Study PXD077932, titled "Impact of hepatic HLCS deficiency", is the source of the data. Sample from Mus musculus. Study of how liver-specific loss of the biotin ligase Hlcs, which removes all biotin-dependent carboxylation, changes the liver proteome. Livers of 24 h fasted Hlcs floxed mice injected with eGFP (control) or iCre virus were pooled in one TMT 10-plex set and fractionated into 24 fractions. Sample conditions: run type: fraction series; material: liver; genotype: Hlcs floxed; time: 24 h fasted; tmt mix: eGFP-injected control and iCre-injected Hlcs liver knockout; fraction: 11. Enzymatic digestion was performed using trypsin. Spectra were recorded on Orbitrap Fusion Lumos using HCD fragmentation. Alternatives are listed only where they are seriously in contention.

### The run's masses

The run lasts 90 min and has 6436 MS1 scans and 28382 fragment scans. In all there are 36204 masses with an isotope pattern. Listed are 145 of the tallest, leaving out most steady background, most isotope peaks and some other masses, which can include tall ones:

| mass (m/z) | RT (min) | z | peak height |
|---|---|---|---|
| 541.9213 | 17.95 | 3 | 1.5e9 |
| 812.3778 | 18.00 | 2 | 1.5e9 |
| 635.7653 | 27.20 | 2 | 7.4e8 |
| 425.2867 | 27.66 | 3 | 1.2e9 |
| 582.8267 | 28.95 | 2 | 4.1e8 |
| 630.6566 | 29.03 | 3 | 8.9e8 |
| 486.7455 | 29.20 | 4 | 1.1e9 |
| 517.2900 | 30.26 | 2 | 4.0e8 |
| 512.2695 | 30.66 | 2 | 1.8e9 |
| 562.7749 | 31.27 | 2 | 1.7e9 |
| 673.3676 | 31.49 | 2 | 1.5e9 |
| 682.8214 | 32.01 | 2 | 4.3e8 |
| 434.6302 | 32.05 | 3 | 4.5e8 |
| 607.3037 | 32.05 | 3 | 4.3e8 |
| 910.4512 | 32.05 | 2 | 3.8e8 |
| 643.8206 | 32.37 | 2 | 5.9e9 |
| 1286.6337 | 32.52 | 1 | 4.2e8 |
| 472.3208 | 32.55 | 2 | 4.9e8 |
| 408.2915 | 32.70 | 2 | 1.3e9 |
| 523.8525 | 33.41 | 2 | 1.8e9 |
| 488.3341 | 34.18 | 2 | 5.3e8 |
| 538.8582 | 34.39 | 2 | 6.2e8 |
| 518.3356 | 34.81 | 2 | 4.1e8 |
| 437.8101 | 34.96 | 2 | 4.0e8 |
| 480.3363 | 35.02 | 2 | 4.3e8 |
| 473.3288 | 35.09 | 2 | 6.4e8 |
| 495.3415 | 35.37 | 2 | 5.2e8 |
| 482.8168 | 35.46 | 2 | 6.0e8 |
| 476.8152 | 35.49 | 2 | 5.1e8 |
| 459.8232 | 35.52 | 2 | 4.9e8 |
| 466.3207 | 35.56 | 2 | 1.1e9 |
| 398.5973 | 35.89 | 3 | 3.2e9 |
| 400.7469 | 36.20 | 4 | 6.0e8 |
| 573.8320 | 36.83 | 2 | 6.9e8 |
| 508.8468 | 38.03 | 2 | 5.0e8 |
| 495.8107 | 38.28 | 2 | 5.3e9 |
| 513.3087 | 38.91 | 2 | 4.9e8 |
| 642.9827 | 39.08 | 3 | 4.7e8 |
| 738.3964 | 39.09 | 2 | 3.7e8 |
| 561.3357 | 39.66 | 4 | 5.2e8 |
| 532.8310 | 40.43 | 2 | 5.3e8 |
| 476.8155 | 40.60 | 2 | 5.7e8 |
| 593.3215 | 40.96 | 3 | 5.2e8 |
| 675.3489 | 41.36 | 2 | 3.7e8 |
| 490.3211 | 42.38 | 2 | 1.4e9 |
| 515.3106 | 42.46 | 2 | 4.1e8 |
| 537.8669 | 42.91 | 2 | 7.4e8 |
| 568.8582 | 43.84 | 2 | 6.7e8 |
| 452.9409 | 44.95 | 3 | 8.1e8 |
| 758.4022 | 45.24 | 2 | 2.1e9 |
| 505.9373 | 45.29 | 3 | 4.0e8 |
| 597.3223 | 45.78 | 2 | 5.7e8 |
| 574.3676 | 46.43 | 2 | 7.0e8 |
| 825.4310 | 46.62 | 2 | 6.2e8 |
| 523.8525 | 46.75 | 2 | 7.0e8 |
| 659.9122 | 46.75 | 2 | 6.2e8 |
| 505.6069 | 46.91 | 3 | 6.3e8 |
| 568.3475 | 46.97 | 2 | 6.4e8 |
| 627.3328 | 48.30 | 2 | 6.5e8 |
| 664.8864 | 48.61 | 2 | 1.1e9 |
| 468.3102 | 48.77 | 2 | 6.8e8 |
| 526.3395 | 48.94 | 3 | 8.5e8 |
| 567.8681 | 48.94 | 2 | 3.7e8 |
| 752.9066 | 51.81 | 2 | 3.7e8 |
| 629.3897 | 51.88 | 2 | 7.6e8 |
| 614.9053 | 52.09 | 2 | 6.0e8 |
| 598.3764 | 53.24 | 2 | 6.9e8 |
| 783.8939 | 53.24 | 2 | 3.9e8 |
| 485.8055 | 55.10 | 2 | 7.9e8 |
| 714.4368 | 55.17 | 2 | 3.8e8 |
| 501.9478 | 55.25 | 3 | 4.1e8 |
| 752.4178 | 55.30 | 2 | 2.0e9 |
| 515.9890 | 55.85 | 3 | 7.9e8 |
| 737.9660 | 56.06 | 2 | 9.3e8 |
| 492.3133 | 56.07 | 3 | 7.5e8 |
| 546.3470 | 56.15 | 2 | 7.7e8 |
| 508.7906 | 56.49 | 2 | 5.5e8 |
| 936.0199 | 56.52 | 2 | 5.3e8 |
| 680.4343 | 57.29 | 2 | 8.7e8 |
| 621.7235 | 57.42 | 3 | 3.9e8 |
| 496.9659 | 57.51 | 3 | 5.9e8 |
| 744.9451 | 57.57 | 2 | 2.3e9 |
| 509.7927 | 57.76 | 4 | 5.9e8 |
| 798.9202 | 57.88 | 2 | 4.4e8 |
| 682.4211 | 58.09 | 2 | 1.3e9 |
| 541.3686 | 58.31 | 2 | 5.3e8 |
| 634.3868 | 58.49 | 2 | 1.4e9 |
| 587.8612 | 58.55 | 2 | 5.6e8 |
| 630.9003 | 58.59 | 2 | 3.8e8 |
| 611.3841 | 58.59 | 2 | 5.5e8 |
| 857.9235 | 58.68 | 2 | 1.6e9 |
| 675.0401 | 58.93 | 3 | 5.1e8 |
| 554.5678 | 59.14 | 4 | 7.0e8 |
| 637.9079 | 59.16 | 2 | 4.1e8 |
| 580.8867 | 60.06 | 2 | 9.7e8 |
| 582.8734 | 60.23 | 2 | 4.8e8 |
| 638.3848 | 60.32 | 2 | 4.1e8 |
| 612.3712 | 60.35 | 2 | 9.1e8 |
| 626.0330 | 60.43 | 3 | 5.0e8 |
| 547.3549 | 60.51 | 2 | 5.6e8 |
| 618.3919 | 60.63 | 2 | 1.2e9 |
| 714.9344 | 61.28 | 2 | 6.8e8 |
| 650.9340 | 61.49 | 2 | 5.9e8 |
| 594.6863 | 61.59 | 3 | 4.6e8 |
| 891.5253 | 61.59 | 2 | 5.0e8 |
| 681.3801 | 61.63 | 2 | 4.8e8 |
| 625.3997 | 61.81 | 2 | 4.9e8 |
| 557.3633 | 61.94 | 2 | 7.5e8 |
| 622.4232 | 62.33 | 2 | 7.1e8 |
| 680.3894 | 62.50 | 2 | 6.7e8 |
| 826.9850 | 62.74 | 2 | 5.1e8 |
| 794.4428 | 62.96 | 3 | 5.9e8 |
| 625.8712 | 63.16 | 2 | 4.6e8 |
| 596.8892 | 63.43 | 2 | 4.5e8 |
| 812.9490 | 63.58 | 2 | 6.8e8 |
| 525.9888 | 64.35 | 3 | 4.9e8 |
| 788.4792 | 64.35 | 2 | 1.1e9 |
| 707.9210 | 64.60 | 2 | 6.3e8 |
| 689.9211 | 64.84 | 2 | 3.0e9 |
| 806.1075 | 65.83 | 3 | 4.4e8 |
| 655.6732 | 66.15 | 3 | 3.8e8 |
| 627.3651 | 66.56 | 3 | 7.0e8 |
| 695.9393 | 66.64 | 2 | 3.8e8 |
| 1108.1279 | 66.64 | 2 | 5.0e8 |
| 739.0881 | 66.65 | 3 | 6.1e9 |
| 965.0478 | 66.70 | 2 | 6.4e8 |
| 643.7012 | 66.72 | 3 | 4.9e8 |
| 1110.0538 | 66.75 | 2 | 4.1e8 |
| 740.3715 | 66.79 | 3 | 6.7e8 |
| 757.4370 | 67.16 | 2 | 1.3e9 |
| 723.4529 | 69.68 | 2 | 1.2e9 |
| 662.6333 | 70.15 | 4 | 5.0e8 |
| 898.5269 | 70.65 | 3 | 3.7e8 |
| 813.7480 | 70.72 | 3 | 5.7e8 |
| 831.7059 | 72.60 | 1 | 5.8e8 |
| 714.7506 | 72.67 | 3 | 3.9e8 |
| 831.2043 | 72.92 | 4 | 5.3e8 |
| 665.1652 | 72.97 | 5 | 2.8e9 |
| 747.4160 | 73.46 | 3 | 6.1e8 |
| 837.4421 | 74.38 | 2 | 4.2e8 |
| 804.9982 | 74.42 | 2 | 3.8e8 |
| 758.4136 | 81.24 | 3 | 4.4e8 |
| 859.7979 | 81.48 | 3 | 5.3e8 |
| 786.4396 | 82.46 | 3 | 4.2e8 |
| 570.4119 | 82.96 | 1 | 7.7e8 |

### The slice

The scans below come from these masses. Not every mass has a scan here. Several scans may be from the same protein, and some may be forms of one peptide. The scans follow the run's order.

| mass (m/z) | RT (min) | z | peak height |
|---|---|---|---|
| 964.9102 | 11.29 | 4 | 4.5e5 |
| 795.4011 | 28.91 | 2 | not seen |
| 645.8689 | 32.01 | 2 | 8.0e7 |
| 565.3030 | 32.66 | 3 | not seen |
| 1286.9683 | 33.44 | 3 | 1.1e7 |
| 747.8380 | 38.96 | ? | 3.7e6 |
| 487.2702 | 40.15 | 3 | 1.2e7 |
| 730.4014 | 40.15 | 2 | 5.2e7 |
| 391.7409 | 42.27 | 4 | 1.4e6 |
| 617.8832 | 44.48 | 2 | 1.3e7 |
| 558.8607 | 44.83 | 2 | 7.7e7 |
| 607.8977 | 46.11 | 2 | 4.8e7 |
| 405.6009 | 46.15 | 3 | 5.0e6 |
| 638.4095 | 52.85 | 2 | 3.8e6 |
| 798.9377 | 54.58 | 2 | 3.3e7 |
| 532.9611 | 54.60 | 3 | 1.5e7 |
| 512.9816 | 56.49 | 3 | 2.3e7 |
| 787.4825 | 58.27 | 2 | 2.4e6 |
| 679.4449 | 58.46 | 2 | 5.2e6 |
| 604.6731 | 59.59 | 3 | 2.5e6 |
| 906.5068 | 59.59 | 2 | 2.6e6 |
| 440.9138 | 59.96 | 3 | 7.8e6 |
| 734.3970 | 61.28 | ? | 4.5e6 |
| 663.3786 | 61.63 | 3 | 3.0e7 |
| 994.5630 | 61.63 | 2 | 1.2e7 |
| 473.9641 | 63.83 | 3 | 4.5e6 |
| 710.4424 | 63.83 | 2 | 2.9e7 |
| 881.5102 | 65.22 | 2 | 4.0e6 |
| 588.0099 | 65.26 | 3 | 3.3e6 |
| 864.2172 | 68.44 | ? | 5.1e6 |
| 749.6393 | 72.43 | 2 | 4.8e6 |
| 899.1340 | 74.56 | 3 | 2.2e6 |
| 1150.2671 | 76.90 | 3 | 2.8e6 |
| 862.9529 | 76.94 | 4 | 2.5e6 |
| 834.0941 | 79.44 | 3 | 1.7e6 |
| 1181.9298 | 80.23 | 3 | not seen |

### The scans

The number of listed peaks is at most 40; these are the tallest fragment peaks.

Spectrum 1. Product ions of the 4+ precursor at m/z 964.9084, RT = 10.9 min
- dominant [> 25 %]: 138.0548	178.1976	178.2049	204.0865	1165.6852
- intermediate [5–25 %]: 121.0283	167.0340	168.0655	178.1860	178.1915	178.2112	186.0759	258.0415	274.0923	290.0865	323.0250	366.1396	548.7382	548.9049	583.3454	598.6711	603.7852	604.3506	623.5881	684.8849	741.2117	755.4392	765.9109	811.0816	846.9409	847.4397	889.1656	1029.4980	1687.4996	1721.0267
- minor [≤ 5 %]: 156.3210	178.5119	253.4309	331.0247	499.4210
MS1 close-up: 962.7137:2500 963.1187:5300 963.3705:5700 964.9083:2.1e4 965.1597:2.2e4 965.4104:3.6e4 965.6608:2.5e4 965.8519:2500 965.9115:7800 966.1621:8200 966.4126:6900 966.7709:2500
Putative peptide: no reliable match

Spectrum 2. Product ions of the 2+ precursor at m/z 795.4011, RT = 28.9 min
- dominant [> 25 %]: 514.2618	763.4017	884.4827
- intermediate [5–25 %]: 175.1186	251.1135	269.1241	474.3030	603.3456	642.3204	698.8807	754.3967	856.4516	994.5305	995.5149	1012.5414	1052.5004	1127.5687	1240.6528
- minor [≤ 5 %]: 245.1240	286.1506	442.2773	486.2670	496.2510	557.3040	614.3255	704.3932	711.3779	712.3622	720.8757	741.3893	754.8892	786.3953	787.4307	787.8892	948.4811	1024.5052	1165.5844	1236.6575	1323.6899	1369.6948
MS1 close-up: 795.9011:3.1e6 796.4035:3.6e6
Putative peptide: ERLDQPM[Oxidation]TEIVSR
Reliability: very likely
Source protein: Ubiquitin-like modifier-activating enzyme 1 (Uba1, Q02053)
Fragment assignments: y(1) = 175.1186; y(4) = 474.3030; y(5) = 603.3456; y(6) = 704.3932; y(8) = 948.4811; b(2) = 286.1506; b(4) = 514.2618; b(5) = 642.3204; y(2)-NH3 = 245.1240; y(7)-CH4SO = 787.4307; y(8)-CH4SO = 884.4827; y(9)-CH4SO = 1012.5414; y(10)-CH4SO = 1127.5687; y(11)-CH4SO = 1240.6528; b(2)-NH3 = 269.1241; b(4)-H2O = 496.2510; b(9)-CH4SO = 1052.5004; b(10)-CH4SO = 1165.5844; a(4) = 486.2670; a(5) = 614.3255; parent-CH4SO²⁺ = 763.4017; parent-H2O²⁺ = 786.3953

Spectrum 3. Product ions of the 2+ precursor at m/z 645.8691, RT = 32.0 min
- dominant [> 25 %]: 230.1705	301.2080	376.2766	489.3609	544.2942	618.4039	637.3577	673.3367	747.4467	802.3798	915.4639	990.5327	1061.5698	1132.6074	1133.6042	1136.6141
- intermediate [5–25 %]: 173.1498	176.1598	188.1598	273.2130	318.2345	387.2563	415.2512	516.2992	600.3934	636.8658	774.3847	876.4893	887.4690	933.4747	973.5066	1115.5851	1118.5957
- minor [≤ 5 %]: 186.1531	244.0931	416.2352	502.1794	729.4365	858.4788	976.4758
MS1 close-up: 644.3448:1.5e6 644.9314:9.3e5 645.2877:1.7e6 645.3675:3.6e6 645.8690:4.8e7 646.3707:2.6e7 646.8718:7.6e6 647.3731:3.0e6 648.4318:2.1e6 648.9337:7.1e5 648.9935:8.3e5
Putative peptide: [TMT6plex]-ANEEELK[TMT6plex]
Reliability: near certain
Source protein: 26S proteasome non-ATPase regulatory subunit 6 (Psmd6, Q99JI4)
Fragment assignments: y(1) = 376.2766; y(2) = 489.3609; y(3) = 618.4039; y(4) = 747.4467; y(5) = 876.4893; y(6) = 990.5327; b(1) = 301.2080; b(2) = 415.2512; b(3) = 544.2942; b(4) = 673.3367; b(5) = 802.3798; b(6) = 915.4639; y(3)-H2O = 600.3934; y(4)-H2O = 729.4365; y(5)-H2O = 858.4788; y(6)-NH3 = 973.5066; a(1) = 273.2130; a(2) = 387.2563; a(3) = 516.2992; a(5) = 774.3847; a(6) = 887.4690; parent-H2O²⁺ = 636.8658; parent-NH3²⁺ = 637.3577; int(NE) = 244.0931; int(NEEE) = 502.1794; cleaved tag = 230.1705

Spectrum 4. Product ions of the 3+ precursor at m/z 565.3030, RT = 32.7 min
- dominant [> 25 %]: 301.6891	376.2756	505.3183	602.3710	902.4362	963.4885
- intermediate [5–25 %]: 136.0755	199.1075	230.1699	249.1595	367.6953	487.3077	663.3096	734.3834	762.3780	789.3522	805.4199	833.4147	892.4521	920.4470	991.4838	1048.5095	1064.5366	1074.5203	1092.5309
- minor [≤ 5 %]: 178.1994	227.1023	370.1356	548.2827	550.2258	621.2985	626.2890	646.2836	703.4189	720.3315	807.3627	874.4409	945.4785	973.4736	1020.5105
Putative peptide: LYDRDVASATPEK[TMT6plex]
Reliability: near certain
Source protein: Polymerase delta-interacting protein 2 (Poldip2, Q91VA6)
Fragment assignments: y(1) = 376.2756; y(2) = 505.3183; y(3) = 602.3710; y(3)²⁺ = 301.6891; y(4) = 703.4189; b(4) = 548.2827; b(5) = 663.3096; b(6) = 762.3780; b(7) = 833.4147; b(8) = 920.4470; b(9) = 991.4838; b(10) = 1092.5309; y(2)-H2O = 487.3077; b(5)-NH3 = 646.2836; b(8)-H2O = 902.4362; b(9)-H2O = 973.4736; b(10)-H2O = 1074.5203; a(2) = 249.1595; a(6) = 734.3834; a(7) = 805.4199; a(8) = 892.4521; a(9) = 963.4885; a(10) = 1064.5366; int(TP) = 199.1075; int(PE) = 227.1023; int(YDRD) = 550.2258; imm. Y = 136.0755; cleaved tag = 230.1699

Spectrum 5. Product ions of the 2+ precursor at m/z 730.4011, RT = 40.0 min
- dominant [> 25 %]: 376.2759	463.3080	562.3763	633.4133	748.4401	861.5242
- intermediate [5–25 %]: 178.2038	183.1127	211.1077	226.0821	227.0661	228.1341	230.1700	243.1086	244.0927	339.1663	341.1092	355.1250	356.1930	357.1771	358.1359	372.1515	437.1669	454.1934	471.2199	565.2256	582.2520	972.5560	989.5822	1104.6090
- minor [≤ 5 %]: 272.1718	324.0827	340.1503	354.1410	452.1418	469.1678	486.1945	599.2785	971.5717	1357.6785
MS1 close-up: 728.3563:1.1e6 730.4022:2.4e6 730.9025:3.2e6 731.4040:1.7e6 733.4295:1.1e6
Putative peptide: LNQDQLDAVSK[TMT6plex]
Reliability: near certain
Source protein: Caprin-1 (Caprin1, Q60865)
Fragment assignments: y(1) = 376.2759; y(2) = 463.3080; y(3) = 562.3763; y(4) = 633.4133; y(5) = 748.4401; y(6) = 861.5242; y(7) = 989.5822; y(8) = 1104.6090; b(2) = 228.1341; b(3) = 356.1930; b(4) = 471.2199; b(5) = 599.2785; y(7)-H2O = 971.5717; y(7)-NH3 = 972.5560; b(2)-NH3 = 211.1077; b(3)-NH3 = 339.1663; b(4)-NH3 = 454.1934; b(5)-NH3 = 582.2520; int(NQ) = 243.1086; int(QD) = 244.0927; int(DQL) = 357.1771; int(NQD) = 358.1359; int(QDQ) = 372.1515; int(NQDQ) = 486.1945; cleaved tag = 230.1700

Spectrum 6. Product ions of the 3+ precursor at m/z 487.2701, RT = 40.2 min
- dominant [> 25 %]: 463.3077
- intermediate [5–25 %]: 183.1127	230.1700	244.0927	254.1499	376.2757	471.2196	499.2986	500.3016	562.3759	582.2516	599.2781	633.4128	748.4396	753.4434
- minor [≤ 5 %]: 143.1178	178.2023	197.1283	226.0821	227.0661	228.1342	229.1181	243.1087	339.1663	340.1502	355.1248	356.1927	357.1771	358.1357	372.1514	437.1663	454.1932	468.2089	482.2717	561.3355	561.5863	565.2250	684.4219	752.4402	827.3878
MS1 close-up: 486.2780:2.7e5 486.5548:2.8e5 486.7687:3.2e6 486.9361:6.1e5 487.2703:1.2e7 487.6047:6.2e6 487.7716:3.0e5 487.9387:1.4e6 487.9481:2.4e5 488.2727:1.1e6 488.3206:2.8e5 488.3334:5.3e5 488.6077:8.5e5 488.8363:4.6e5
The same neutral mass as scan 5, at another charge and at about the same time. The peaks in common include scan 5's b(3), b(4), b(5), y(1), y(2), y(3), y(4) and y(5).
Putative peptide: LNQDQLDAVSK[TMT6plex]
Reliability: near certain
Source protein: Caprin-1 (Caprin1, Q60865)
Fragment assignments: y(1) = 376.2757; y(2) = 463.3077; y(3) = 562.3759; y(4) = 633.4128; y(5) = 748.4396; b(2) = 228.1342; b(3) = 356.1927; b(4) = 471.2196; b(5) = 599.2781; b(7) = 827.3878; b(3)-NH3 = 339.1663; b(4)-NH3 = 454.1932; b(5)-NH3 = 582.2516; int(LD) = 229.1181; int(NQ) = 243.1087; int(QD) = 244.0927; int(DQL) = 357.1771; int(NQD) = 358.1357; int(QDQ) = 372.1514; cleaved tag = 230.1700

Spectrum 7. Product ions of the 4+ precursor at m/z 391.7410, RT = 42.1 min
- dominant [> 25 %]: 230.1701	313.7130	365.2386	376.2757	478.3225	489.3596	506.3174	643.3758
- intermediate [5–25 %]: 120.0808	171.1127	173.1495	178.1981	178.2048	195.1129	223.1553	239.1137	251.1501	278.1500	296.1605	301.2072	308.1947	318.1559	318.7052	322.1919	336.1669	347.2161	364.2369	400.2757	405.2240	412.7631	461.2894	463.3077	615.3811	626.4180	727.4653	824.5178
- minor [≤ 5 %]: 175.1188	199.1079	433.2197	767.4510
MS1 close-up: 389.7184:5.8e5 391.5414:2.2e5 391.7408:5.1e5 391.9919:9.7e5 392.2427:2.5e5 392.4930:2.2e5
Putative peptide: [TMT6plex]-YLHPPTHLK[TMT6plex]
Reliability: near certain
Source protein: Muscleblind-like protein 2 (Mbnl2, Q8C181)
Fragment assignments: y(1) = 376.2757; y(2) = 489.3596; y(3) = 626.4180; y(3)²⁺ = 313.7130; y(4) = 727.4653; y(4)²⁺ = 364.2369; y(5) = 824.5178; y(5)²⁺ = 412.7631; y(6)²⁺ = 461.2894; b(2) = 506.3174; b(3) = 643.3758; b(3)²⁺ = 322.1919; a(1) = 365.2386; a(2) = 478.3225; a(3) = 615.3811; int(PT-CO) = 171.1127; int(PP) = 195.1129; int(PT) = 199.1079; int(LH-CO) = 223.1553; int(TH) = 239.1137; int(LH) = 251.1501; int(PPT-H2O) = 278.1500; int(PPT) = 296.1605; int(PTH-H2O) = 318.1559; int(PTH) = 336.1669; int(HPPT) = 433.2197; cleaved tag = 230.1701

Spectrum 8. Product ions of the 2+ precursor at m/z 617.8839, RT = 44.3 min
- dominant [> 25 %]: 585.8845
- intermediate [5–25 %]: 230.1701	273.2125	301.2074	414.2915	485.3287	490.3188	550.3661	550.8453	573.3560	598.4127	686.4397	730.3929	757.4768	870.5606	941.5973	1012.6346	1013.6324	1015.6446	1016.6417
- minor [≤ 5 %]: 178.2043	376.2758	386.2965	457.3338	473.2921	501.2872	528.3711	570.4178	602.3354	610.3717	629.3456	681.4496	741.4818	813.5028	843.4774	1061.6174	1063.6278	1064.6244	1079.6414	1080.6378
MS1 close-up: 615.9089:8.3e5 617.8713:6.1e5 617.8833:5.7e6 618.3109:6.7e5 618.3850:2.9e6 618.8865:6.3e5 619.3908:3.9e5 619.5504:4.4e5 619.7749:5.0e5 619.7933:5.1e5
Putative peptide: [TMT6plex]-ALALM[Oxidation]NK[TMT6plex]
Reliability: near certain
Source protein: Complement C3 (C3, P01027)
Fragment assignments: y(1) = 376.2758; y(2) = 490.3188; b(1) = 301.2074; b(2) = 414.2915; b(3) = 485.3287; b(4) = 598.4127; y(2)-NH3 = 473.2921; y(3)-CH4SO = 573.3560; y(4)-CH4SO = 686.4397; y(5)-CH4SO = 757.4768; y(6)-CH4SO = 870.5606; b(5)-CH4SO = 681.4496; a(1) = 273.2125; a(2) = 386.2965; a(3) = 457.3338; a(4) = 570.4178; parent-CH4SO²⁺ = 585.8845; cleaved tag = 230.1701

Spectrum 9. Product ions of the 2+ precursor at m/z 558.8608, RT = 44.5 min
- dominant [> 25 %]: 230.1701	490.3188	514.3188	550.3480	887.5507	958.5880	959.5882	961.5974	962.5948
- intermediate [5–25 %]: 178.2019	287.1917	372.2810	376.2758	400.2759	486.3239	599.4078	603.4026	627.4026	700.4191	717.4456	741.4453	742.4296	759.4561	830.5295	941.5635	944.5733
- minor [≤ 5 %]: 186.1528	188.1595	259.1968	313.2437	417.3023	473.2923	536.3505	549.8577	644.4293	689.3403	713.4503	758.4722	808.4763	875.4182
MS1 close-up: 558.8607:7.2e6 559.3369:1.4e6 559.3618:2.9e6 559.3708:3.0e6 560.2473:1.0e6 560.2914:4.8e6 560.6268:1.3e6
Putative peptide: [TMT6plex]-GLGGLGGK[TMT6plex]
Reliability: long shot
Other candidates: [TMT6plex]-LGGGLGGK[TMT6plex] - long shot
Fragment assignments under the best match: y(1) = 376.2758; y(3) = 490.3188; y(4) = 603.4026; y(6) = 717.4456; y(7) = 830.5295; b(1) = 287.1917; b(2) = 400.2759; b(4) = 514.3188; b(5) = 627.4026; b(7) = 741.4453; y(3)-NH3 = 473.2923; y(6)-NH3 = 700.4191; a(1) = 259.1968; a(2) = 372.2810; a(4) = 486.3239; a(5) = 599.4078; a(7) = 713.4503; parent-H2O²⁺ = 549.8577; parent-NH3²⁺ = 550.3480; cleaved tag = 230.1701

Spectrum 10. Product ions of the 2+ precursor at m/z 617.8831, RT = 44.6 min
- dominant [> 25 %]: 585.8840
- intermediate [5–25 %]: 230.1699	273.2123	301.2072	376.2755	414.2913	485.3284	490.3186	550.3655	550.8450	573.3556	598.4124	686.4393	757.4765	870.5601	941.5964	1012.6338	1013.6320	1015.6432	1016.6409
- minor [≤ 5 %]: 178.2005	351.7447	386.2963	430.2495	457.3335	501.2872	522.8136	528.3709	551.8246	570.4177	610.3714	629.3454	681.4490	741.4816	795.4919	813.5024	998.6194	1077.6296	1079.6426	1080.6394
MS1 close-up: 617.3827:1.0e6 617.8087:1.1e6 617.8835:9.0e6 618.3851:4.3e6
The same precursor as scan 8 and at about the same time. Shared peaks include scan 8's b(1), b(2), b(3), b(4), y(1) and y(2).
Putative peptide: [TMT6plex]-ALALM[Oxidation]NK[TMT6plex]
Reliability: near certain
Source protein: Complement C3 (C3, P01027)
Fragment assignments: y(1) = 376.2755; y(2) = 490.3186; b(1) = 301.2072; b(2) = 414.2913; b(3) = 485.3284; b(4) = 598.4124; y(3)-CH4SO = 573.3556; y(4)-CH4SO = 686.4393; y(5)-CH4SO = 757.4765; y(6)-CH4SO = 870.5601; b(5)-CH4SO = 681.4490; b(6)-CH4SO = 795.4919; a(1) = 273.2123; a(2) = 386.2963; a(3) = 457.3335; a(4) = 570.4177; parent-CH4SO²⁺ = 585.8840; cleaved tag = 230.1699

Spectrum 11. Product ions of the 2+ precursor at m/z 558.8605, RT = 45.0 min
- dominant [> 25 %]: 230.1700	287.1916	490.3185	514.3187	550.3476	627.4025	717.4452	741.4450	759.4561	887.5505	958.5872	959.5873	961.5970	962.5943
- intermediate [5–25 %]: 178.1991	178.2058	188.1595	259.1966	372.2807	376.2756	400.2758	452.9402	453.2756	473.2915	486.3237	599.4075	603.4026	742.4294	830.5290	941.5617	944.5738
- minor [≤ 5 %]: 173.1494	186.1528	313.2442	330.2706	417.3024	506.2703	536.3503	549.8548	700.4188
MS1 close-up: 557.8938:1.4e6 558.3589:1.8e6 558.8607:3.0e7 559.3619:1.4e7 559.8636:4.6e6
Putative peptide: [TMT6plex]-GLGGLGGK[TMT6plex]
Reliability: long shot
Other candidates: [TMT6plex]-LGGGLGGK[TMT6plex] - long shot
Fragment assignments under the best match: y(1) = 376.2756; y(3) = 490.3185; y(4) = 603.4026; y(6) = 717.4452; y(7) = 830.5290; b(1) = 287.1916; b(2) = 400.2758; b(4) = 514.3187; b(5) = 627.4025; b(7) = 741.4450; y(3)-NH3 = 473.2915; y(6)-NH3 = 700.4188; a(1) = 259.1966; a(2) = 372.2807; a(4) = 486.3237; a(5) = 599.4075; parent-H2O²⁺ = 549.8548; parent-NH3²⁺ = 550.3476; cleaved tag = 230.1700

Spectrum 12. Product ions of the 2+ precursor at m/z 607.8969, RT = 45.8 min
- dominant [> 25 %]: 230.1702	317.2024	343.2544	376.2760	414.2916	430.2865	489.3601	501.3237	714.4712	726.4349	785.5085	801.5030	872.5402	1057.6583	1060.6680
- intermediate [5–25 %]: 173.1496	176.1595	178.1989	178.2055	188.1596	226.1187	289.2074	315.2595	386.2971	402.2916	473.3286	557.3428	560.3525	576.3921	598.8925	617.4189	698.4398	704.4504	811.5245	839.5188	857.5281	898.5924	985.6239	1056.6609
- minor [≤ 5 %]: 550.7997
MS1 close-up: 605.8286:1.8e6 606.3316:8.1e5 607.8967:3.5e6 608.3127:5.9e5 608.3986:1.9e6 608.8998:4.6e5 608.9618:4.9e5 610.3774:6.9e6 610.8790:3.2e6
Putative peptide: [TMT6plex]-IAPQSLK[TMT6plex]
Reliability: near certain
Source protein: ATP-binding cassette sub-family A member 6 (Abca6, Q8K441)
Fragment assignments: y(1) = 376.2760; y(2) = 489.3601; y(3) = 576.3921; y(4) = 704.4504; y(5) = 801.5030; y(6) = 872.5402; b(1) = 343.2544; b(2) = 414.2916; b(5) = 726.4349; b(6) = 839.5188; a(1) = 315.2595; a(2) = 386.2971; a(5) = 698.4398; a(6) = 811.5245; parent-H2O²⁺ = 598.8925; cleaved tag = 230.1702

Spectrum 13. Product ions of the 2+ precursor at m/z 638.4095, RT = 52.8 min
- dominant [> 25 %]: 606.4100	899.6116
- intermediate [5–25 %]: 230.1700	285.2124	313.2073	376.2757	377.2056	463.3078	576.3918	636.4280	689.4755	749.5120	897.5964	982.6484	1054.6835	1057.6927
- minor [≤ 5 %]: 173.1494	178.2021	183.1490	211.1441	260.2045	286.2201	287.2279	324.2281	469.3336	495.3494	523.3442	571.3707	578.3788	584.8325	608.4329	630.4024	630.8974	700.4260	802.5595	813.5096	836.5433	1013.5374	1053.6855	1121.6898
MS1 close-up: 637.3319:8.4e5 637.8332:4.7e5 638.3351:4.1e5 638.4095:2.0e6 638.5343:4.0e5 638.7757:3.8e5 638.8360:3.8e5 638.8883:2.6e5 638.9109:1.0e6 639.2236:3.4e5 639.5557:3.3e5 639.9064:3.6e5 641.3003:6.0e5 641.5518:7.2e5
Putative peptide: [TMT6plex]-M[Oxidation]PILISK[TMT6plex]
Reliability: near certain
Source protein: Beta-1-syntrophin (Sntb1, Q99L88) (or a close relative)
Fragment assignments: y(1) = 376.2757; y(2) = 463.3078; y(3) = 576.3918; y(4) = 689.4755; y(5) = 802.5595; y(6) = 899.6116; b(1) = 377.2056; b(4) = 700.4260; b(5) = 813.5096; b(3)-CH4SO = 523.3442; b(4)-CH4SO = 636.4280; b(5)-CH4SO = 749.5120; b(6)-CH4SO = 836.5433; parent-CH4SO²⁺ = 606.4100; int(PIL) = 324.2281; cleaved tag = 230.1700

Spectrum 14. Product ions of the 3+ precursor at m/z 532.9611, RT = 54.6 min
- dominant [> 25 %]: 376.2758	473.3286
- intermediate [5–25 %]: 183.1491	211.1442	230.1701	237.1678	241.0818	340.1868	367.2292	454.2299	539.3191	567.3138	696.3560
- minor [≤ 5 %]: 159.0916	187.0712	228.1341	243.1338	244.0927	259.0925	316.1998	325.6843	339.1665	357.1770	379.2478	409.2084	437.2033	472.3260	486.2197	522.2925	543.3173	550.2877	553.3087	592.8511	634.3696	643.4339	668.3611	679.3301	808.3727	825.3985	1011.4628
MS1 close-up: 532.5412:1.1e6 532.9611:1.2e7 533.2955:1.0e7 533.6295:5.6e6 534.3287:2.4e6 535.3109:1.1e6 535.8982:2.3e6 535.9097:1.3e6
Putative peptide: PLENLEEEGLPK[TMT6plex]
Reliability: near certain
Source protein: 26S proteasome non-ATPase regulatory subunit 6 (Psmd6, Q99JI4)
Fragment assignments: y(1) = 376.2758; y(2) = 473.3286; y(2)²⁺ = 237.1678; y(4) = 643.4339; b(2) = 211.1442; b(3) = 340.1868; b(4) = 454.2299; b(5) = 567.3138; b(6) = 696.3560; b(7) = 825.3985; b(9) = 1011.4628; b(4)-NH3 = 437.2033; b(5)-NH3 = 550.2877; b(6)-NH3 = 679.3301; b(7)-NH3 = 808.3727; a(2) = 183.1491; a(5) = 539.3191; a(6) = 668.3611; int(EG) = 187.0712; int(NL) = 228.1341; int(EE-H2O) = 241.0818; int(LE) = 243.1338; int(EN) = 244.0927; int(EE) = 259.0925; int(LEN-H2O) = 339.1665; int(LEN) = 357.1770; int(ENLE) = 486.2197; cleaved tag = 230.1701

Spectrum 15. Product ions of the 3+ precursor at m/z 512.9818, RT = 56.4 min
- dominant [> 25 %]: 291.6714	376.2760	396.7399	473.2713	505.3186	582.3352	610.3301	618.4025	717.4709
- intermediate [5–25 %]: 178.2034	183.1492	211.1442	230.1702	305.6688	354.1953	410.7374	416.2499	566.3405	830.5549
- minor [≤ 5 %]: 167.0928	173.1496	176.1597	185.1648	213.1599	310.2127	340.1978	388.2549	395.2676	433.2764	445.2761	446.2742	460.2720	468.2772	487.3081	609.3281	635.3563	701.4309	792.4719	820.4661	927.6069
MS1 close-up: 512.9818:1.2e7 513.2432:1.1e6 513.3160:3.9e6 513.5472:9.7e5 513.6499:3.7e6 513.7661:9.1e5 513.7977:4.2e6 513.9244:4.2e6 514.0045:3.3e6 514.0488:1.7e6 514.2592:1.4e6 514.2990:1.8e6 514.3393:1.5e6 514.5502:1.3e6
Putative peptide: [TMT6plex]-WGHPLVIEK[TMT6plex]
Reliability: near certain
Source protein: Acyl-CoA dehydrogenase family member 11 (Acad11, Q80XL6)
Fragment assignments: y(1) = 376.2760; y(2) = 505.3186; y(3) = 618.4025; y(4) = 717.4709; y(5) = 830.5549; y(6) = 927.6069; b(1) = 416.2499; b(2) = 473.2713; b(3) = 610.3301; b(3)²⁺ = 305.6688; b(4)²⁺ = 354.1953; b(5) = 820.4661; b(5)²⁺ = 410.7374; b(6)²⁺ = 460.2720; y(2)-H2O = 487.3081; a(1) = 388.2549; a(2) = 445.2761; a(3) = 582.3352; a(5) = 792.4719; int(PL-CO) = 183.1492; int(LV-CO) = 185.1648; int(PL) = 211.1442; int(LV) = 213.1599; int(PLV) = 310.2127; cleaved tag = 230.1702

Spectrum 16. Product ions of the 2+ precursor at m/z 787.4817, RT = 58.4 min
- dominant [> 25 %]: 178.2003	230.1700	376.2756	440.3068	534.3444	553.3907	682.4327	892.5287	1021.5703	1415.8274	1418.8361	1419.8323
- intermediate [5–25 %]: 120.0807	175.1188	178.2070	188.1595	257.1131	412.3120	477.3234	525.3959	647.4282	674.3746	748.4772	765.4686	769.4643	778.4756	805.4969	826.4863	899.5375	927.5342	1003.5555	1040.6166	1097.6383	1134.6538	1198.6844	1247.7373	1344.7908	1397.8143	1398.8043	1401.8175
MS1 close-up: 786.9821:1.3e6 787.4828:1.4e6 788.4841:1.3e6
Putative peptide: [TMT6plex]-PLLESGTLGTK[TMT6plex]
Reliability: near certain
Source protein: Ubiquitin-like modifier-activating enzyme 1 (Uba1, Q02053) (or a close relative)
Fragment assignments: y(1) = 376.2756; y(2) = 477.3234; y(3) = 534.3444; y(4) = 647.4282; y(5) = 748.4772; y(6) = 805.4969; y(7) = 892.5287; y(8) = 1021.5703; y(9) = 1134.6538; y(10) = 1247.7373; b(2) = 440.3068; b(3) = 553.3907; b(4) = 682.4327; b(5) = 769.4643; b(6) = 826.4863; b(7) = 927.5342; b(8) = 1040.6166; b(9) = 1097.6383; b(10) = 1198.6844; y(8)-H2O = 1003.5555; a(2) = 412.3120; a(3) = 525.3959; a(7) = 899.5375; parent-H2O²⁺ = 778.4756; cleaved tag = 230.1700

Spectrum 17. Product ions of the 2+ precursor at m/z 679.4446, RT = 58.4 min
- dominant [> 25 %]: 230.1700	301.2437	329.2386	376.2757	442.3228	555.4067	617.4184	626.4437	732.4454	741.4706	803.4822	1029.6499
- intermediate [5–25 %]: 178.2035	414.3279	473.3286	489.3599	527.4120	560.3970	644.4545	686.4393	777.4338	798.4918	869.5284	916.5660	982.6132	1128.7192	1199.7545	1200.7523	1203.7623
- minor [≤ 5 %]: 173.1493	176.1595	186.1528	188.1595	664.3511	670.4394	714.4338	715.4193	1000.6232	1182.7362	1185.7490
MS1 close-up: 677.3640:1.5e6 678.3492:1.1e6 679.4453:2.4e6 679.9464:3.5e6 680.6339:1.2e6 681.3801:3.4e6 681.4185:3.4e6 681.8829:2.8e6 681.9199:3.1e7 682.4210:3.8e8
Putative peptide: [TMT6plex]-VLIAN[Deamidated]GALK[TMT6plex]
Reliability: near certain
Source protein: ATP-binding cassette sub-family A member 6 (Abca6, Q8K441)
Fragment assignments: y(1) = 376.2757; y(2) = 489.3599; y(3) = 560.3970; y(4) = 617.4184; y(5) = 732.4454; y(6) = 803.4822; y(7) = 916.5660; y(8) = 1029.6499; b(1) = 329.2386; b(2) = 442.3228; b(3) = 555.4067; b(4) = 626.4437; b(5) = 741.4706; b(6) = 798.4918; b(7) = 869.5284; b(8) = 982.6132; y(5)-NH3 = 715.4193; a(1) = 301.2437; a(2) = 414.3279; a(3) = 527.4120; parent-H2O²⁺ = 670.4394; cleaved tag = 230.1700

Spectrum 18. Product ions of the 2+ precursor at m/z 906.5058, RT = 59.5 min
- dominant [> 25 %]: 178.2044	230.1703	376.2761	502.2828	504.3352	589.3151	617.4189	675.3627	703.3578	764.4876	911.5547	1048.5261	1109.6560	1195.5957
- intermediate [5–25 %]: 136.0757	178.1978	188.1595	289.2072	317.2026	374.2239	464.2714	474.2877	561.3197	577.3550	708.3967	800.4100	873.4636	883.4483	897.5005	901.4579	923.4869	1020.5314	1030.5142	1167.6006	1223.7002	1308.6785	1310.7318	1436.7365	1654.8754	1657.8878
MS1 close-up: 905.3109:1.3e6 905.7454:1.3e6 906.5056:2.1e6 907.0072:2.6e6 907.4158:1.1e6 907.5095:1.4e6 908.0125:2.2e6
Putative peptide: [TMT6plex]-SGQSNPTFFLQK[TMT6plex]
Reliability: near certain
Source protein: Acyl-CoA dehydrogenase family member 11 (Acad11, Q80XL6)
Fragment assignments: y(1) = 376.2761; y(2) = 504.3352; y(3) = 617.4189; y(4) = 764.4876; y(5) = 911.5547; y(7) = 1109.6560; y(8) = 1223.7002; y(9) = 1310.7318; b(1) = 317.2026; b(2) = 374.2239; b(3) = 502.2828; b(4) = 589.3151; b(5) = 703.3578; b(6) = 800.4100; b(7) = 901.4579; b(8) = 1048.5261; b(9) = 1195.5957; b(10) = 1308.6785; b(11) = 1436.7365; b(7)-H2O = 883.4483; b(8)-H2O = 1030.5142; a(1) = 289.2072; a(3) = 474.2877; a(4) = 561.3197; a(5) = 675.3627; a(7) = 873.4636; a(8) = 1020.5314; a(9) = 1167.6006; parent-H2O²⁺ = 897.5005; cleaved tag = 230.1703

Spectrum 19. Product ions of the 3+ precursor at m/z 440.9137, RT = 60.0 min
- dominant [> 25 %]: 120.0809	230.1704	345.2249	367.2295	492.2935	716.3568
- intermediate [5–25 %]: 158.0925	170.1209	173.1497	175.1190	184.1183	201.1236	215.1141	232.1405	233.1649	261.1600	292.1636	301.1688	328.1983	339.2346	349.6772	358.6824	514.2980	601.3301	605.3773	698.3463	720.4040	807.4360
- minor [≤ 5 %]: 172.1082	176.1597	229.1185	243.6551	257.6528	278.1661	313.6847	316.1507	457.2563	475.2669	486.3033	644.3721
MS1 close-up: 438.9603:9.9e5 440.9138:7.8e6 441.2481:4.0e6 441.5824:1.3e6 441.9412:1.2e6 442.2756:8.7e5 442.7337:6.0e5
Putative peptide: [TMT6plex]-HFSDIFLGR
Reliability: near certain
Source protein: ADP-ribosyl cyclase/cyclic ADP-ribose hydrolase 1 (Cd38, P56528)
Fragment assignments: y(1) = 175.1190; y(2) = 232.1405; y(3) = 345.2249; y(4) = 492.2935; y(5) = 605.3773; y(6) = 720.4040; y(7) = 807.4360; b(1) = 367.2295; b(1)²⁺ = 184.1183; b(2) = 514.2980; b(2)²⁺ = 257.6528; b(3) = 601.3301; b(3)²⁺ = 301.1688; b(4) = 716.3568; b(4)²⁺ = 358.6824; y(1)-NH3 = 158.0925; y(2)-NH3 = 215.1141; y(3)-NH3 = 328.1983; y(4)-NH3 = 475.2669; b(3)-H2O²⁺ = 292.1636; b(4)-H2O = 698.3463; b(4)-H2O²⁺ = 349.6772; a(1) = 339.2346; a(2) = 486.3033; int(DI-CO) = 201.1236; int(DI) = 229.1185; int(IF-CO) = 233.1649; int(IF) = 261.1600; int(SDI) = 316.1507; imm. F = 120.0809; cleaved tag = 230.1704

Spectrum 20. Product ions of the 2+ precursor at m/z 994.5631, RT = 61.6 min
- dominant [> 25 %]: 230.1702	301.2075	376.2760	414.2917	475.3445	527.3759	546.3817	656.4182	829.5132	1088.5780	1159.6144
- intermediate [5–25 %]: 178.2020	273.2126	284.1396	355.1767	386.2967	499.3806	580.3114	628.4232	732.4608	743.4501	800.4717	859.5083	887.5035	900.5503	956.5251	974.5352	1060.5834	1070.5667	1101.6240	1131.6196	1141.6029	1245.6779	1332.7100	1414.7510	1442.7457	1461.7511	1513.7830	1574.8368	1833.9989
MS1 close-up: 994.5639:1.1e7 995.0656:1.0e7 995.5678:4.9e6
Putative peptide: [TMT6plex]-AILESGSSNAPWAVK[TMT6plex]
Reliability: near certain
Source protein: Cholinesterase (Bche, Q03311)
Fragment assignments: y(1) = 376.2760; y(2) = 475.3445; y(3) = 546.3817; y(4) = 732.4608; y(5) = 829.5132; y(6) = 900.5503; y(8) = 1101.6240; y(10) = 1245.6779; y(11) = 1332.7100; y(12) = 1461.7511; y(13) = 1574.8368; b(1) = 301.2075; b(2) = 414.2917; b(3) = 527.3759; b(4) = 656.4182; b(5) = 743.4501; b(6) = 800.4717; b(7) = 887.5035; b(8) = 974.5352; b(9) = 1088.5780; b(10) = 1159.6144; b(12) = 1442.7457; b(13) = 1513.7830; b(8)-H2O = 956.5251; b(9)-H2O = 1070.5667; b(10)-H2O = 1141.6029; a(1) = 273.2126; a(2) = 386.2967; a(3) = 499.3806; a(4) = 628.4232; a(7) = 859.5083; a(9) = 1060.5834; a(10) = 1131.6196; a(12) = 1414.7510; int(PW) = 284.1396; int(APW) = 355.1767; cleaved tag = 230.1702

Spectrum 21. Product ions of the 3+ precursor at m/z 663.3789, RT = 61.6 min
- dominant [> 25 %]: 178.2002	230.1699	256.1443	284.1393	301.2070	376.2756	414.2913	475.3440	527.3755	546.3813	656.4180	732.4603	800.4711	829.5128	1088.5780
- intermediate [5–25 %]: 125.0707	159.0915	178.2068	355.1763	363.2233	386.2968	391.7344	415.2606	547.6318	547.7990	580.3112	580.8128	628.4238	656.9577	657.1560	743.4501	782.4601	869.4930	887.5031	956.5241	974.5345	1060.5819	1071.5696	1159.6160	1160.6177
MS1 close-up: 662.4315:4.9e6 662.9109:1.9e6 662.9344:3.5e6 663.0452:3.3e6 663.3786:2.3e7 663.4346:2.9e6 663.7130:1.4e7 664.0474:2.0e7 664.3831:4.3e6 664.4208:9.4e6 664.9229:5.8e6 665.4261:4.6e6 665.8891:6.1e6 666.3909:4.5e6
The same neutral mass as scan 20, in a different charge state and at about the same time. Recurring here: scan 20's b(8), b(9), b(10), y(1), y(2), y(3), y(4) and y(5).
Putative peptide: [TMT6plex]-AILESGSSNAPWAVK[TMT6plex]
Reliability: near certain
Source protein: Cholinesterase (Bche, Q03311)
Fragment assignments: y(1) = 376.2756; y(2) = 475.3440; y(3) = 546.3813; y(4) = 732.4603; y(5) = 829.5128; y(5)²⁺ = 415.2606; b(1) = 301.2070; b(2) = 414.2913; b(3) = 527.3755; b(4) = 656.4180; b(5) = 743.4501; b(6) = 800.4711; b(7) = 887.5031; b(8) = 974.5345; b(9) = 1088.5780; b(10) = 1159.6160; b(6)-H2O = 782.4601; b(7)-H2O = 869.4930; b(8)-H2O = 956.5241; a(2) = 386.2968; a(4) = 628.4238; a(9) = 1060.5819; int(PW-CO) = 256.1443; int(PW) = 284.1393; int(APW) = 355.1763; imm. W = 159.0915; cleaved tag = 230.1699; b(10) M+1 = 1160.6177

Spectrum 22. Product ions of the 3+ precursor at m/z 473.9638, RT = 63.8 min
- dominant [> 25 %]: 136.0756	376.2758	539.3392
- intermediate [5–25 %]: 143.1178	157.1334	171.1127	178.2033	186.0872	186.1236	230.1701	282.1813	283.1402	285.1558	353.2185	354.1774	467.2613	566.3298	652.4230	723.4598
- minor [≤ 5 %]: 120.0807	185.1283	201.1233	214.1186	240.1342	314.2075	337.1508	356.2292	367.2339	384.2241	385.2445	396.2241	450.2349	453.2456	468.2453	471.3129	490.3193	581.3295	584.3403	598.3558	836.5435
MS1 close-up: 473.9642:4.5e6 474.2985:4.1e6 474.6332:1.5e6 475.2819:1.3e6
Putative peptide: VANVSLLALYK[TMT6plex]
Reliability: near certain
Source protein: Small ribosomal subunit protein uS12 (Rps23, P62267)
Fragment assignments: y(1) = 376.2758; y(2) = 539.3392; y(3) = 652.4230; y(4) = 723.4598; y(5) = 836.5435; b(2) = 171.1127; b(3) = 285.1558; b(4) = 384.2241; b(6) = 584.3403; b(5)-H2O = 453.2456; b(6)-H2O = 566.3298; a(2) = 143.1178; a(4) = 356.2292; int(LA-CO) = 157.1334; int(LA) = 185.1283; int(AN) = 186.0872; int(NV-CO) = 186.1236; int(SL) = 201.1233; int(NV) = 214.1186; int(SLL) = 314.2075; int(SLLA) = 385.2445; imm. Y = 136.0756; cleaved tag = 230.1701

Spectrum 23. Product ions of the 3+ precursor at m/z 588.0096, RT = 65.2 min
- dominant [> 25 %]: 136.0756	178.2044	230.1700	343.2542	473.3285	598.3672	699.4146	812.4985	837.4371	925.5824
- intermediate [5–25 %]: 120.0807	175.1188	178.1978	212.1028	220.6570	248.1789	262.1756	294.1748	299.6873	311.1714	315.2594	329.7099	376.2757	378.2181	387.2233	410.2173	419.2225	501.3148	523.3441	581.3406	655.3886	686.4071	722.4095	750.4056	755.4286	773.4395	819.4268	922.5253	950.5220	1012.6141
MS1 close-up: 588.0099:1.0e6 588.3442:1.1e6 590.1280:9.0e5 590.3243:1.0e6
Putative peptide: [TMT6plex]-IPM[Oxidation]YSIITPNVLR
Reliability: near certain
Source protein: Complement C3 (C3, P01027)
Fragment assignments: y(1) = 175.1188; y(4) = 501.3148; y(5) = 598.3672; y(5)²⁺ = 299.6873; y(6) = 699.4146; y(7) = 812.4985; y(8) = 925.5824; y(9) = 1012.6141; b(1) = 343.2542; b(4) = 750.4056; b(5) = 837.4371; b(6) = 950.5220; y(5)-NH3 = 581.3406; b(3)-CH4SO = 523.3441; b(4)-CH4SO = 686.4071; b(5)-CH4SO = 773.4395; b(5)-H2O = 819.4268; a(1) = 315.2594; a(4) = 722.4095; a(6) = 922.5253; int(PN) = 212.1028; int(PNV) = 311.1714; imm. Y = 136.0756; cleaved tag = 230.1700

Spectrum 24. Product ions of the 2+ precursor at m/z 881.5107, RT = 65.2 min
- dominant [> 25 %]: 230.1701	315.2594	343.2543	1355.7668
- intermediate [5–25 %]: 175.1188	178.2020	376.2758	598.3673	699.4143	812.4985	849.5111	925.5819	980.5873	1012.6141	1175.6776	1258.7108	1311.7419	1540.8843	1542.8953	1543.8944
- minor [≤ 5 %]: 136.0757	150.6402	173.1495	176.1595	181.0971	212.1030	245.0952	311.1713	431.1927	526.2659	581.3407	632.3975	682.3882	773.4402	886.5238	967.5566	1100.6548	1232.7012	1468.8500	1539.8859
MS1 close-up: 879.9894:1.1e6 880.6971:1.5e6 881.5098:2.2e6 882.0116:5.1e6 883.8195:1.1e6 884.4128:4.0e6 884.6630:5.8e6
The same neutral mass as scan 23, in a different charge state and at about the same time. Recurring here: scan 23's b(1), y(1), y(5), y(6), y(7), y(8) and y(9).
Putative peptide: [TMT6plex]-IPM[Oxidation]YSIITPNVLR
Reliability: near certain
Source protein: Complement C3 (C3, P01027)
Fragment assignments: y(1) = 175.1188; y(5) = 598.3673; y(6) = 699.4143; y(7) = 812.4985; y(8) = 925.5819; y(9) = 1012.6141; y(10) = 1175.6776; b(1) = 343.2543; y(5)-NH3 = 581.3407; y(6)-NH3 = 682.3882; y(11)-CH4SO = 1258.7108; y(12)-CH4SO = 1355.7668; b(5)-CH4SO = 773.4402; b(6)-CH4SO = 886.5238; b(8)-CH4SO = 1100.6548; b(10)-CH4SO = 1311.7419; a(1) = 315.2594; parent-CH4SO²⁺ = 849.5111; int(PNV) = 311.1713; imm. Y = 136.0757; cleaved tag = 230.1701

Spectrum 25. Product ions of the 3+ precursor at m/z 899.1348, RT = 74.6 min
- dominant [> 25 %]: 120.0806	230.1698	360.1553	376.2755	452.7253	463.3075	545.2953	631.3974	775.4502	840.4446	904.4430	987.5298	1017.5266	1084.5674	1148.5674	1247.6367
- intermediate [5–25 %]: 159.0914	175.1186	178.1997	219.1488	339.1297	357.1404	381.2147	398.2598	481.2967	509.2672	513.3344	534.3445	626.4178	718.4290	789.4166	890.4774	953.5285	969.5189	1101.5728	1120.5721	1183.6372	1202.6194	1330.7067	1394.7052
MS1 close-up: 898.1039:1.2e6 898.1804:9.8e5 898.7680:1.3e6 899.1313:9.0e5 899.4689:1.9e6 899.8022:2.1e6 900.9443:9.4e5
Putative peptide: [TMT6plex]-PAM[Oxidation]PFDLMVFVTNPDGSPASK[TMT6plex]
Reliability: near certain
Source protein: Complement C3 (C3, P01027)
Fragment assignments: y(1) = 376.2755; y(2) = 463.3075; y(3) = 534.3445; y(4) = 631.3974; y(5) = 718.4290; y(6) = 775.4502; y(7) = 890.4774; y(8) = 987.5298; y(9) = 1101.5728; y(10) = 1202.6194; b(2) = 398.2598; b(3) = 545.2953; b(5) = 789.4166; b(6) = 904.4430; b(7) = 1017.5266; b(8) = 1148.5674; b(9) = 1247.6367; b(10) = 1394.7052; y(8)-H2O = 969.5189; b(3)-CH4SO = 481.2967; b(6)-CH4SO = 840.4446; b(7)-CH4SO = 953.5285; b(8)-CH4SO = 1084.5674; b(9)-CH4SO = 1183.6372; b(10)-CH4SO = 1330.7067; a(8) = 1120.5721; int(PDGS) = 357.1404; int(PFD) = 360.1553; imm. F = 120.0806; cleaved tag = 230.1698

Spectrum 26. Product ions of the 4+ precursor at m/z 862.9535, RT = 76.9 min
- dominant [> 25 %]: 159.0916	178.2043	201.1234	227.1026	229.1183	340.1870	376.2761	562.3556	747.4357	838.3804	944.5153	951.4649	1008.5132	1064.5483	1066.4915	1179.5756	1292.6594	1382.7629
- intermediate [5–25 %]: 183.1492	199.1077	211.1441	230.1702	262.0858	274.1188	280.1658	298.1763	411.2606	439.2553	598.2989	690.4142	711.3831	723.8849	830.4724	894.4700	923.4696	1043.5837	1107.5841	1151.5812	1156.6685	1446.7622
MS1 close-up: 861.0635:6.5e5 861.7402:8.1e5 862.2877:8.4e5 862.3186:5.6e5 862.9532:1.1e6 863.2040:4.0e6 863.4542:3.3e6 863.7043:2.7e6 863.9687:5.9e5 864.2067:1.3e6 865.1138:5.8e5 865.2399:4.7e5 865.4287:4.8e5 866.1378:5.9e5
Putative peptide: DILSSNNQHGILPLSWNIPELVNM[Oxidation]GQWK[TMT6plex]
Reliability: very likely
Source protein: Complement C3 (C3, P01027)
Fragment assignments: y(1) = 376.2761; y(2) = 562.3556; y(3) = 690.4142; y(4) = 747.4357; y(5) = 894.4700; y(6) = 1008.5132; y(7) = 1107.5841; y(10) = 1446.7622; y(10)²⁺ = 723.8849; b(2) = 229.1183; b(10) = 1066.4915; b(11) = 1179.5756; b(12) = 1292.6594; y(5)-CH4SO = 830.4724; y(6)-CH4SO = 944.5153; y(7)-CH4SO = 1043.5837; y(8)-CH4SO = 1156.6685; y(10)-CH4SO = 1382.7629; a(2) = 201.1234; a(11) = 1151.5812; int(LP-CO) = 183.1492; int(PE-CO) = 199.1077; int(LP) = 211.1441; int(PE) = 227.1026; int(NM[Oxidation]) = 262.0858; int(SW) = 274.1188; int(PLS-H2O) = 280.1658; int(PLS) = 298.1763; int(IPE) = 340.1870; int(LPLS) = 411.2606; int(PELV) = 439.2553; int(PLSWN) = 598.2989; int(PLSWNI) = 711.3831; imm. W = 159.0916; cleaved tag = 230.1702

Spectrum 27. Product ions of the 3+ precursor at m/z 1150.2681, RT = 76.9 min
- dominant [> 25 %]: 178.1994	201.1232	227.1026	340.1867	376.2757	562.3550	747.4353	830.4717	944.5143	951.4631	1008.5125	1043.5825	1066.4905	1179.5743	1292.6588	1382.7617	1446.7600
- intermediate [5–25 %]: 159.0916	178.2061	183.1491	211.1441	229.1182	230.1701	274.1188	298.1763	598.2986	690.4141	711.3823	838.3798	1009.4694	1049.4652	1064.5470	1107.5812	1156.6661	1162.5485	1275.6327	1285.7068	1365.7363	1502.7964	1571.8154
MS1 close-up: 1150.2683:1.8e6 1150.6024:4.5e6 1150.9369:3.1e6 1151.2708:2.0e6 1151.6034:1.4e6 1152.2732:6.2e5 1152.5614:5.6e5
Same neutral mass as scan 26, at another charge and at about the same time. The peaks in common include scan 26's b(12), y(1), y(2), y(3), y(4), y(6), y(7) and y(10).
Putative peptide: DILSSNNQHGILPLSWNIPELVNM[Oxidation]GQWK[TMT6plex]
Reliability: very likely
Source protein: Complement C3 (C3, P01027)
Fragment assignments: y(1) = 376.2757; y(2) = 562.3550; y(3) = 690.4141; y(4) = 747.4353; y(6) = 1008.5125; y(7) = 1107.5812; y(10) = 1446.7600; b(2) = 229.1182; b(9) = 1009.4694; b(10) = 1066.4905; b(11) = 1179.5743; b(12) = 1292.6588; b(14) = 1502.7964; y(5)-CH4SO = 830.4717; y(6)-CH4SO = 944.5143; y(7)-CH4SO = 1043.5825; y(8)-CH4SO = 1156.6661; y(9)-CH4SO = 1285.7068; y(10)-CH4SO = 1382.7617; b(10)-NH3 = 1049.4652; b(11)-NH3 = 1162.5485; b(12)-NH3 = 1275.6327; b(15)-H2O = 1571.8154; a(2) = 201.1232; int(LP-CO) = 183.1491; int(LP) = 211.1441; int(PE) = 227.1026; int(SW) = 274.1188; int(PLS) = 298.1763; int(IPE) = 340.1867; int(PLSWN) = 598.2986; int(PLSWNI) = 711.3823; imm. W = 159.0916; cleaved tag = 230.1701

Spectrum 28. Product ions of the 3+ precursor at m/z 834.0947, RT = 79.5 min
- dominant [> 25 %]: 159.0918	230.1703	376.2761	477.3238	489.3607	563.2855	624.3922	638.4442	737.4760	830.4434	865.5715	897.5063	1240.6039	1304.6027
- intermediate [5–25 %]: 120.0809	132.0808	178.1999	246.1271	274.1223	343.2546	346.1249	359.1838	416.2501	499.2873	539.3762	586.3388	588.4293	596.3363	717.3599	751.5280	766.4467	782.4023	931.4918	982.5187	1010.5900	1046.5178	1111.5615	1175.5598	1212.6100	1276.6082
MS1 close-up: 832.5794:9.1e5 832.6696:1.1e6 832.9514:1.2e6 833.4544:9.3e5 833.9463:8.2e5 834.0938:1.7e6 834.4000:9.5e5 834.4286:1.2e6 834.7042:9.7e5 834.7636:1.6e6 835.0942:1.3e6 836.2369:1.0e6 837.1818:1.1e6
Putative peptide: [TMT6plex]-WM[Oxidation]PGITDEEWLC[Carbamidomethyl]LFTK[TMT6plex]
Reliability: near certain
Source protein: Afamin (Afm, O89020)
Fragment assignments: y(1) = 376.2761; y(2) = 477.3238; y(3) = 624.3922; y(4) = 737.4760; y(5) = 897.5063; y(6) = 1010.5900; b(1) = 416.2501; b(2) = 563.2855; b(4) = 717.3599; b(5) = 830.4434; b(6) = 931.4918; b(7) = 1046.5178; b(8) = 1175.5598; b(9) = 1304.6027; b(2)-CH4SO = 499.2873; b(3)-CH4SO = 596.3363; b(5)-CH4SO = 766.4467; b(7)-CH4SO = 982.5187; b(8)-CH4SO = 1111.5615; b(9)-CH4SO = 1240.6039; a(9) = 1276.6082; int(LC[Carbamidomethyl]-CO) = 246.1271; int(LC[Carbamidomethyl]) = 274.1223; int(TDE) = 346.1249; imm. F = 120.0809; imm. W = 159.0918; cleaved tag = 230.1703

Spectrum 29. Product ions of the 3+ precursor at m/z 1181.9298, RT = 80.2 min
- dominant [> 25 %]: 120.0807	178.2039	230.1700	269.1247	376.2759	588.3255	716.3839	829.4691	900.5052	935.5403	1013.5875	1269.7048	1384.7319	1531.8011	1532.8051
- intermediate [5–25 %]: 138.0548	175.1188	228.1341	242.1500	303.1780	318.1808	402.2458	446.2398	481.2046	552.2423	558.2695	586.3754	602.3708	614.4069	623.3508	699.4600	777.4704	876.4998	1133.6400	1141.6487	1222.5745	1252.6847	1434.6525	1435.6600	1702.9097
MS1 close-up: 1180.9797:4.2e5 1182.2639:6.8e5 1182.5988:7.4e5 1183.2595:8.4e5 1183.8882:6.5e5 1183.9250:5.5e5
Putative peptide: VGALGFLAFPGNPDAPGNM[Oxidation]GLFDQQLALQWVQR
Reliability: toss-up
Other candidates: VGALGFLAFP[Oxidation]GNPDAPGNMGLFDQQLALQWVQR - long shot; VGALGFLAFPGNPDAP[Oxidation]GNMGLFDQQLALQWVQR - long shot
Source protein: Cholinesterase (Bche, Q03311)
Fragment assignments under the best match: y(1) = 175.1188; y(2) = 303.1780; y(3) = 402.2458; y(4) = 588.3255; y(5) = 716.3839; y(6) = 829.4691; y(7) = 900.5052; y(8) = 1013.5875; y(9) = 1141.6487; y(10) = 1269.7048; y(11) = 1384.7319; y(12) = 1531.8011; b(3) = 228.1341; b(9) = 876.4998; y(10)-NH3 = 1252.6847; int(QL) = 242.1500; int(PGN) = 269.1247; int(LGF) = 318.1808; int(PGNPD) = 481.2046; int(PGNPDA) = 552.2423; imm. F = 120.0807; y(12) M+1 = 1532.8051

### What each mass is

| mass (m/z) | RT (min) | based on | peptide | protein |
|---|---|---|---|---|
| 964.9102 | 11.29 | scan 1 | no label | - |
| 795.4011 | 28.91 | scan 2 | ERLDQPM[Oxidation]TEIVSR | Uba1 |
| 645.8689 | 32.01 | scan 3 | [TMT6plex]-ANEEELK[TMT6plex] | Psmd6 |
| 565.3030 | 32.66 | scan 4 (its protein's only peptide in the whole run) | LYDRDVASATPEK[TMT6plex] | Poldip2 (rests on one peptide) |
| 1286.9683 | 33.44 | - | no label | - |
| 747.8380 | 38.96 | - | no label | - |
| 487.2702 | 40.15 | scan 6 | LNQDQLDAVSK[TMT6plex] | Caprin1 |
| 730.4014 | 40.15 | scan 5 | LNQDQLDAVSK[TMT6plex] | Caprin1 |
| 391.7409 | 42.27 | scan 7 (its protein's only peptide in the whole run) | [TMT6plex]-YLHPPTHLK[TMT6plex] | Mbnl2 (rests on one peptide) |
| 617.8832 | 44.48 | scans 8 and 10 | [TMT6plex]-ALALM[Oxidation]NK[TMT6plex] | C3 |
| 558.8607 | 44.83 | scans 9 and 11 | [TMT6plex]-GLGGLGGK[TMT6plex] (only a guess) | - |
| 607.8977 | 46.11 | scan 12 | [TMT6plex]-IAPQSLK[TMT6plex] | Abca6 |
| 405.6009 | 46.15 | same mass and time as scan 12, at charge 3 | [TMT6plex]-IAPQSLK[TMT6plex] | Abca6 |
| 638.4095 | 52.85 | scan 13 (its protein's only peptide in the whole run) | [TMT6plex]-M[Oxidation]PILISK[TMT6plex] | Sntb1 (or a close relative) (rests on one peptide) |
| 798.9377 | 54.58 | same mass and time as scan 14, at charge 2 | PLENLEEEGLPK[TMT6plex] | Psmd6 |
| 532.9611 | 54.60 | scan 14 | PLENLEEEGLPK[TMT6plex] | Psmd6 |
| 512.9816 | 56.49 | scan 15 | [TMT6plex]-WGHPLVIEK[TMT6plex] | Acad11 |
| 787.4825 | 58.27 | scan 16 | [TMT6plex]-PLLESGTLGTK[TMT6plex] | Uba1 (or a close relative) |
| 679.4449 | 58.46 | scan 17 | [TMT6plex]-VLIAN[Deamidated]GALK[TMT6plex] | Abca6 |
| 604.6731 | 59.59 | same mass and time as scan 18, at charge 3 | [TMT6plex]-SGQSNPTFFLQK[TMT6plex] | Acad11 |
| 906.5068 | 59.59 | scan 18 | [TMT6plex]-SGQSNPTFFLQK[TMT6plex] | Acad11 |
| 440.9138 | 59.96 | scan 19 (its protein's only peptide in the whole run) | [TMT6plex]-HFSDIFLGR | Cd38 (rests on one peptide) |
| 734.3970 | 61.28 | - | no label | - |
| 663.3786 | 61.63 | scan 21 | [TMT6plex]-AILESGSSNAPWAVK[TMT6plex] | Bche |
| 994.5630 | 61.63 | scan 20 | [TMT6plex]-AILESGSSNAPWAVK[TMT6plex] | Bche |
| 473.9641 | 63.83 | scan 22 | VANVSLLALYK[TMT6plex] | Rps23 |
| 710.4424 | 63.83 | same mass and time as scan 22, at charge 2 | VANVSLLALYK[TMT6plex] | Rps23 |
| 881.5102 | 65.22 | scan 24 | [TMT6plex]-IPM[Oxidation]YSIITPNVLR | C3 |
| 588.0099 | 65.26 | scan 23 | [TMT6plex]-IPM[Oxidation]YSIITPNVLR | C3 |
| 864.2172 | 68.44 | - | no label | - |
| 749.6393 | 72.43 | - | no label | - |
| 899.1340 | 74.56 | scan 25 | [TMT6plex]-PAM[Oxidation]PFDLMVFVTNPDGSPASK[TMT6plex] | C3 |
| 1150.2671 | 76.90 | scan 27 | DILSSNNQHGILPLSWNIPELVNM[Oxidation]GQWK[TMT6plex] | C3 |
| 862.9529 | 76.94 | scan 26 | DILSSNNQHGILPLSWNIPELVNM[Oxidation]GQWK[TMT6plex] | C3 |
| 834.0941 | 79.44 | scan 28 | [TMT6plex]-WM[Oxidation]PGITDEEWLC[Carbamidomethyl]LFTK[TMT6plex] | Afm |
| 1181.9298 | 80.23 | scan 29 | VGALGFLAFPGNPDAPGNM[Oxidation]GLFDQQLALQWVQR (site uncertain) | Bche |

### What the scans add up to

- Scans 2 and 16: 2 peptides of Ubiquitin-like modifier-activating enzyme 1 (Uba1, Q02053). These scans cover residues 594-604 and 1009-1021 of its 1058 residues. 1 of the peptides could also come from a close relative.
- Scans 3 and 14: 2 peptides of 26S proteasome non-ATPase regulatory subunit 6 (Psmd6, Q99JI4). These scans cover residues 2-13 and 76-82 of its 389 residues.
- Scans 8, 10, 23, 24, 25, 26 and 27: 4 peptides of Complement C3 (C3, P01027). These scans cover residues 25-37, 179-206, 367-387 and 1195-1201 of its 1663 residues.
- Scans 12 and 17: 2 peptides of ATP-binding cassette sub-family A member 6 (Abca6, Q8K441). These scans cover residues 684-692 and 1234-1240 of its 1624 residues.
- Scans 15 and 18: 2 peptides of Acyl-CoA dehydrogenase family member 11 (Acad11, Q80XL6). These scans cover residues 49-60 and 414-422 of its 779 residues.
- Scans 20, 21 and 29: 2 peptides of Cholinesterase (Bche, Q03311). These scans cover residues 177-209 and 249-263 of its 603 residues.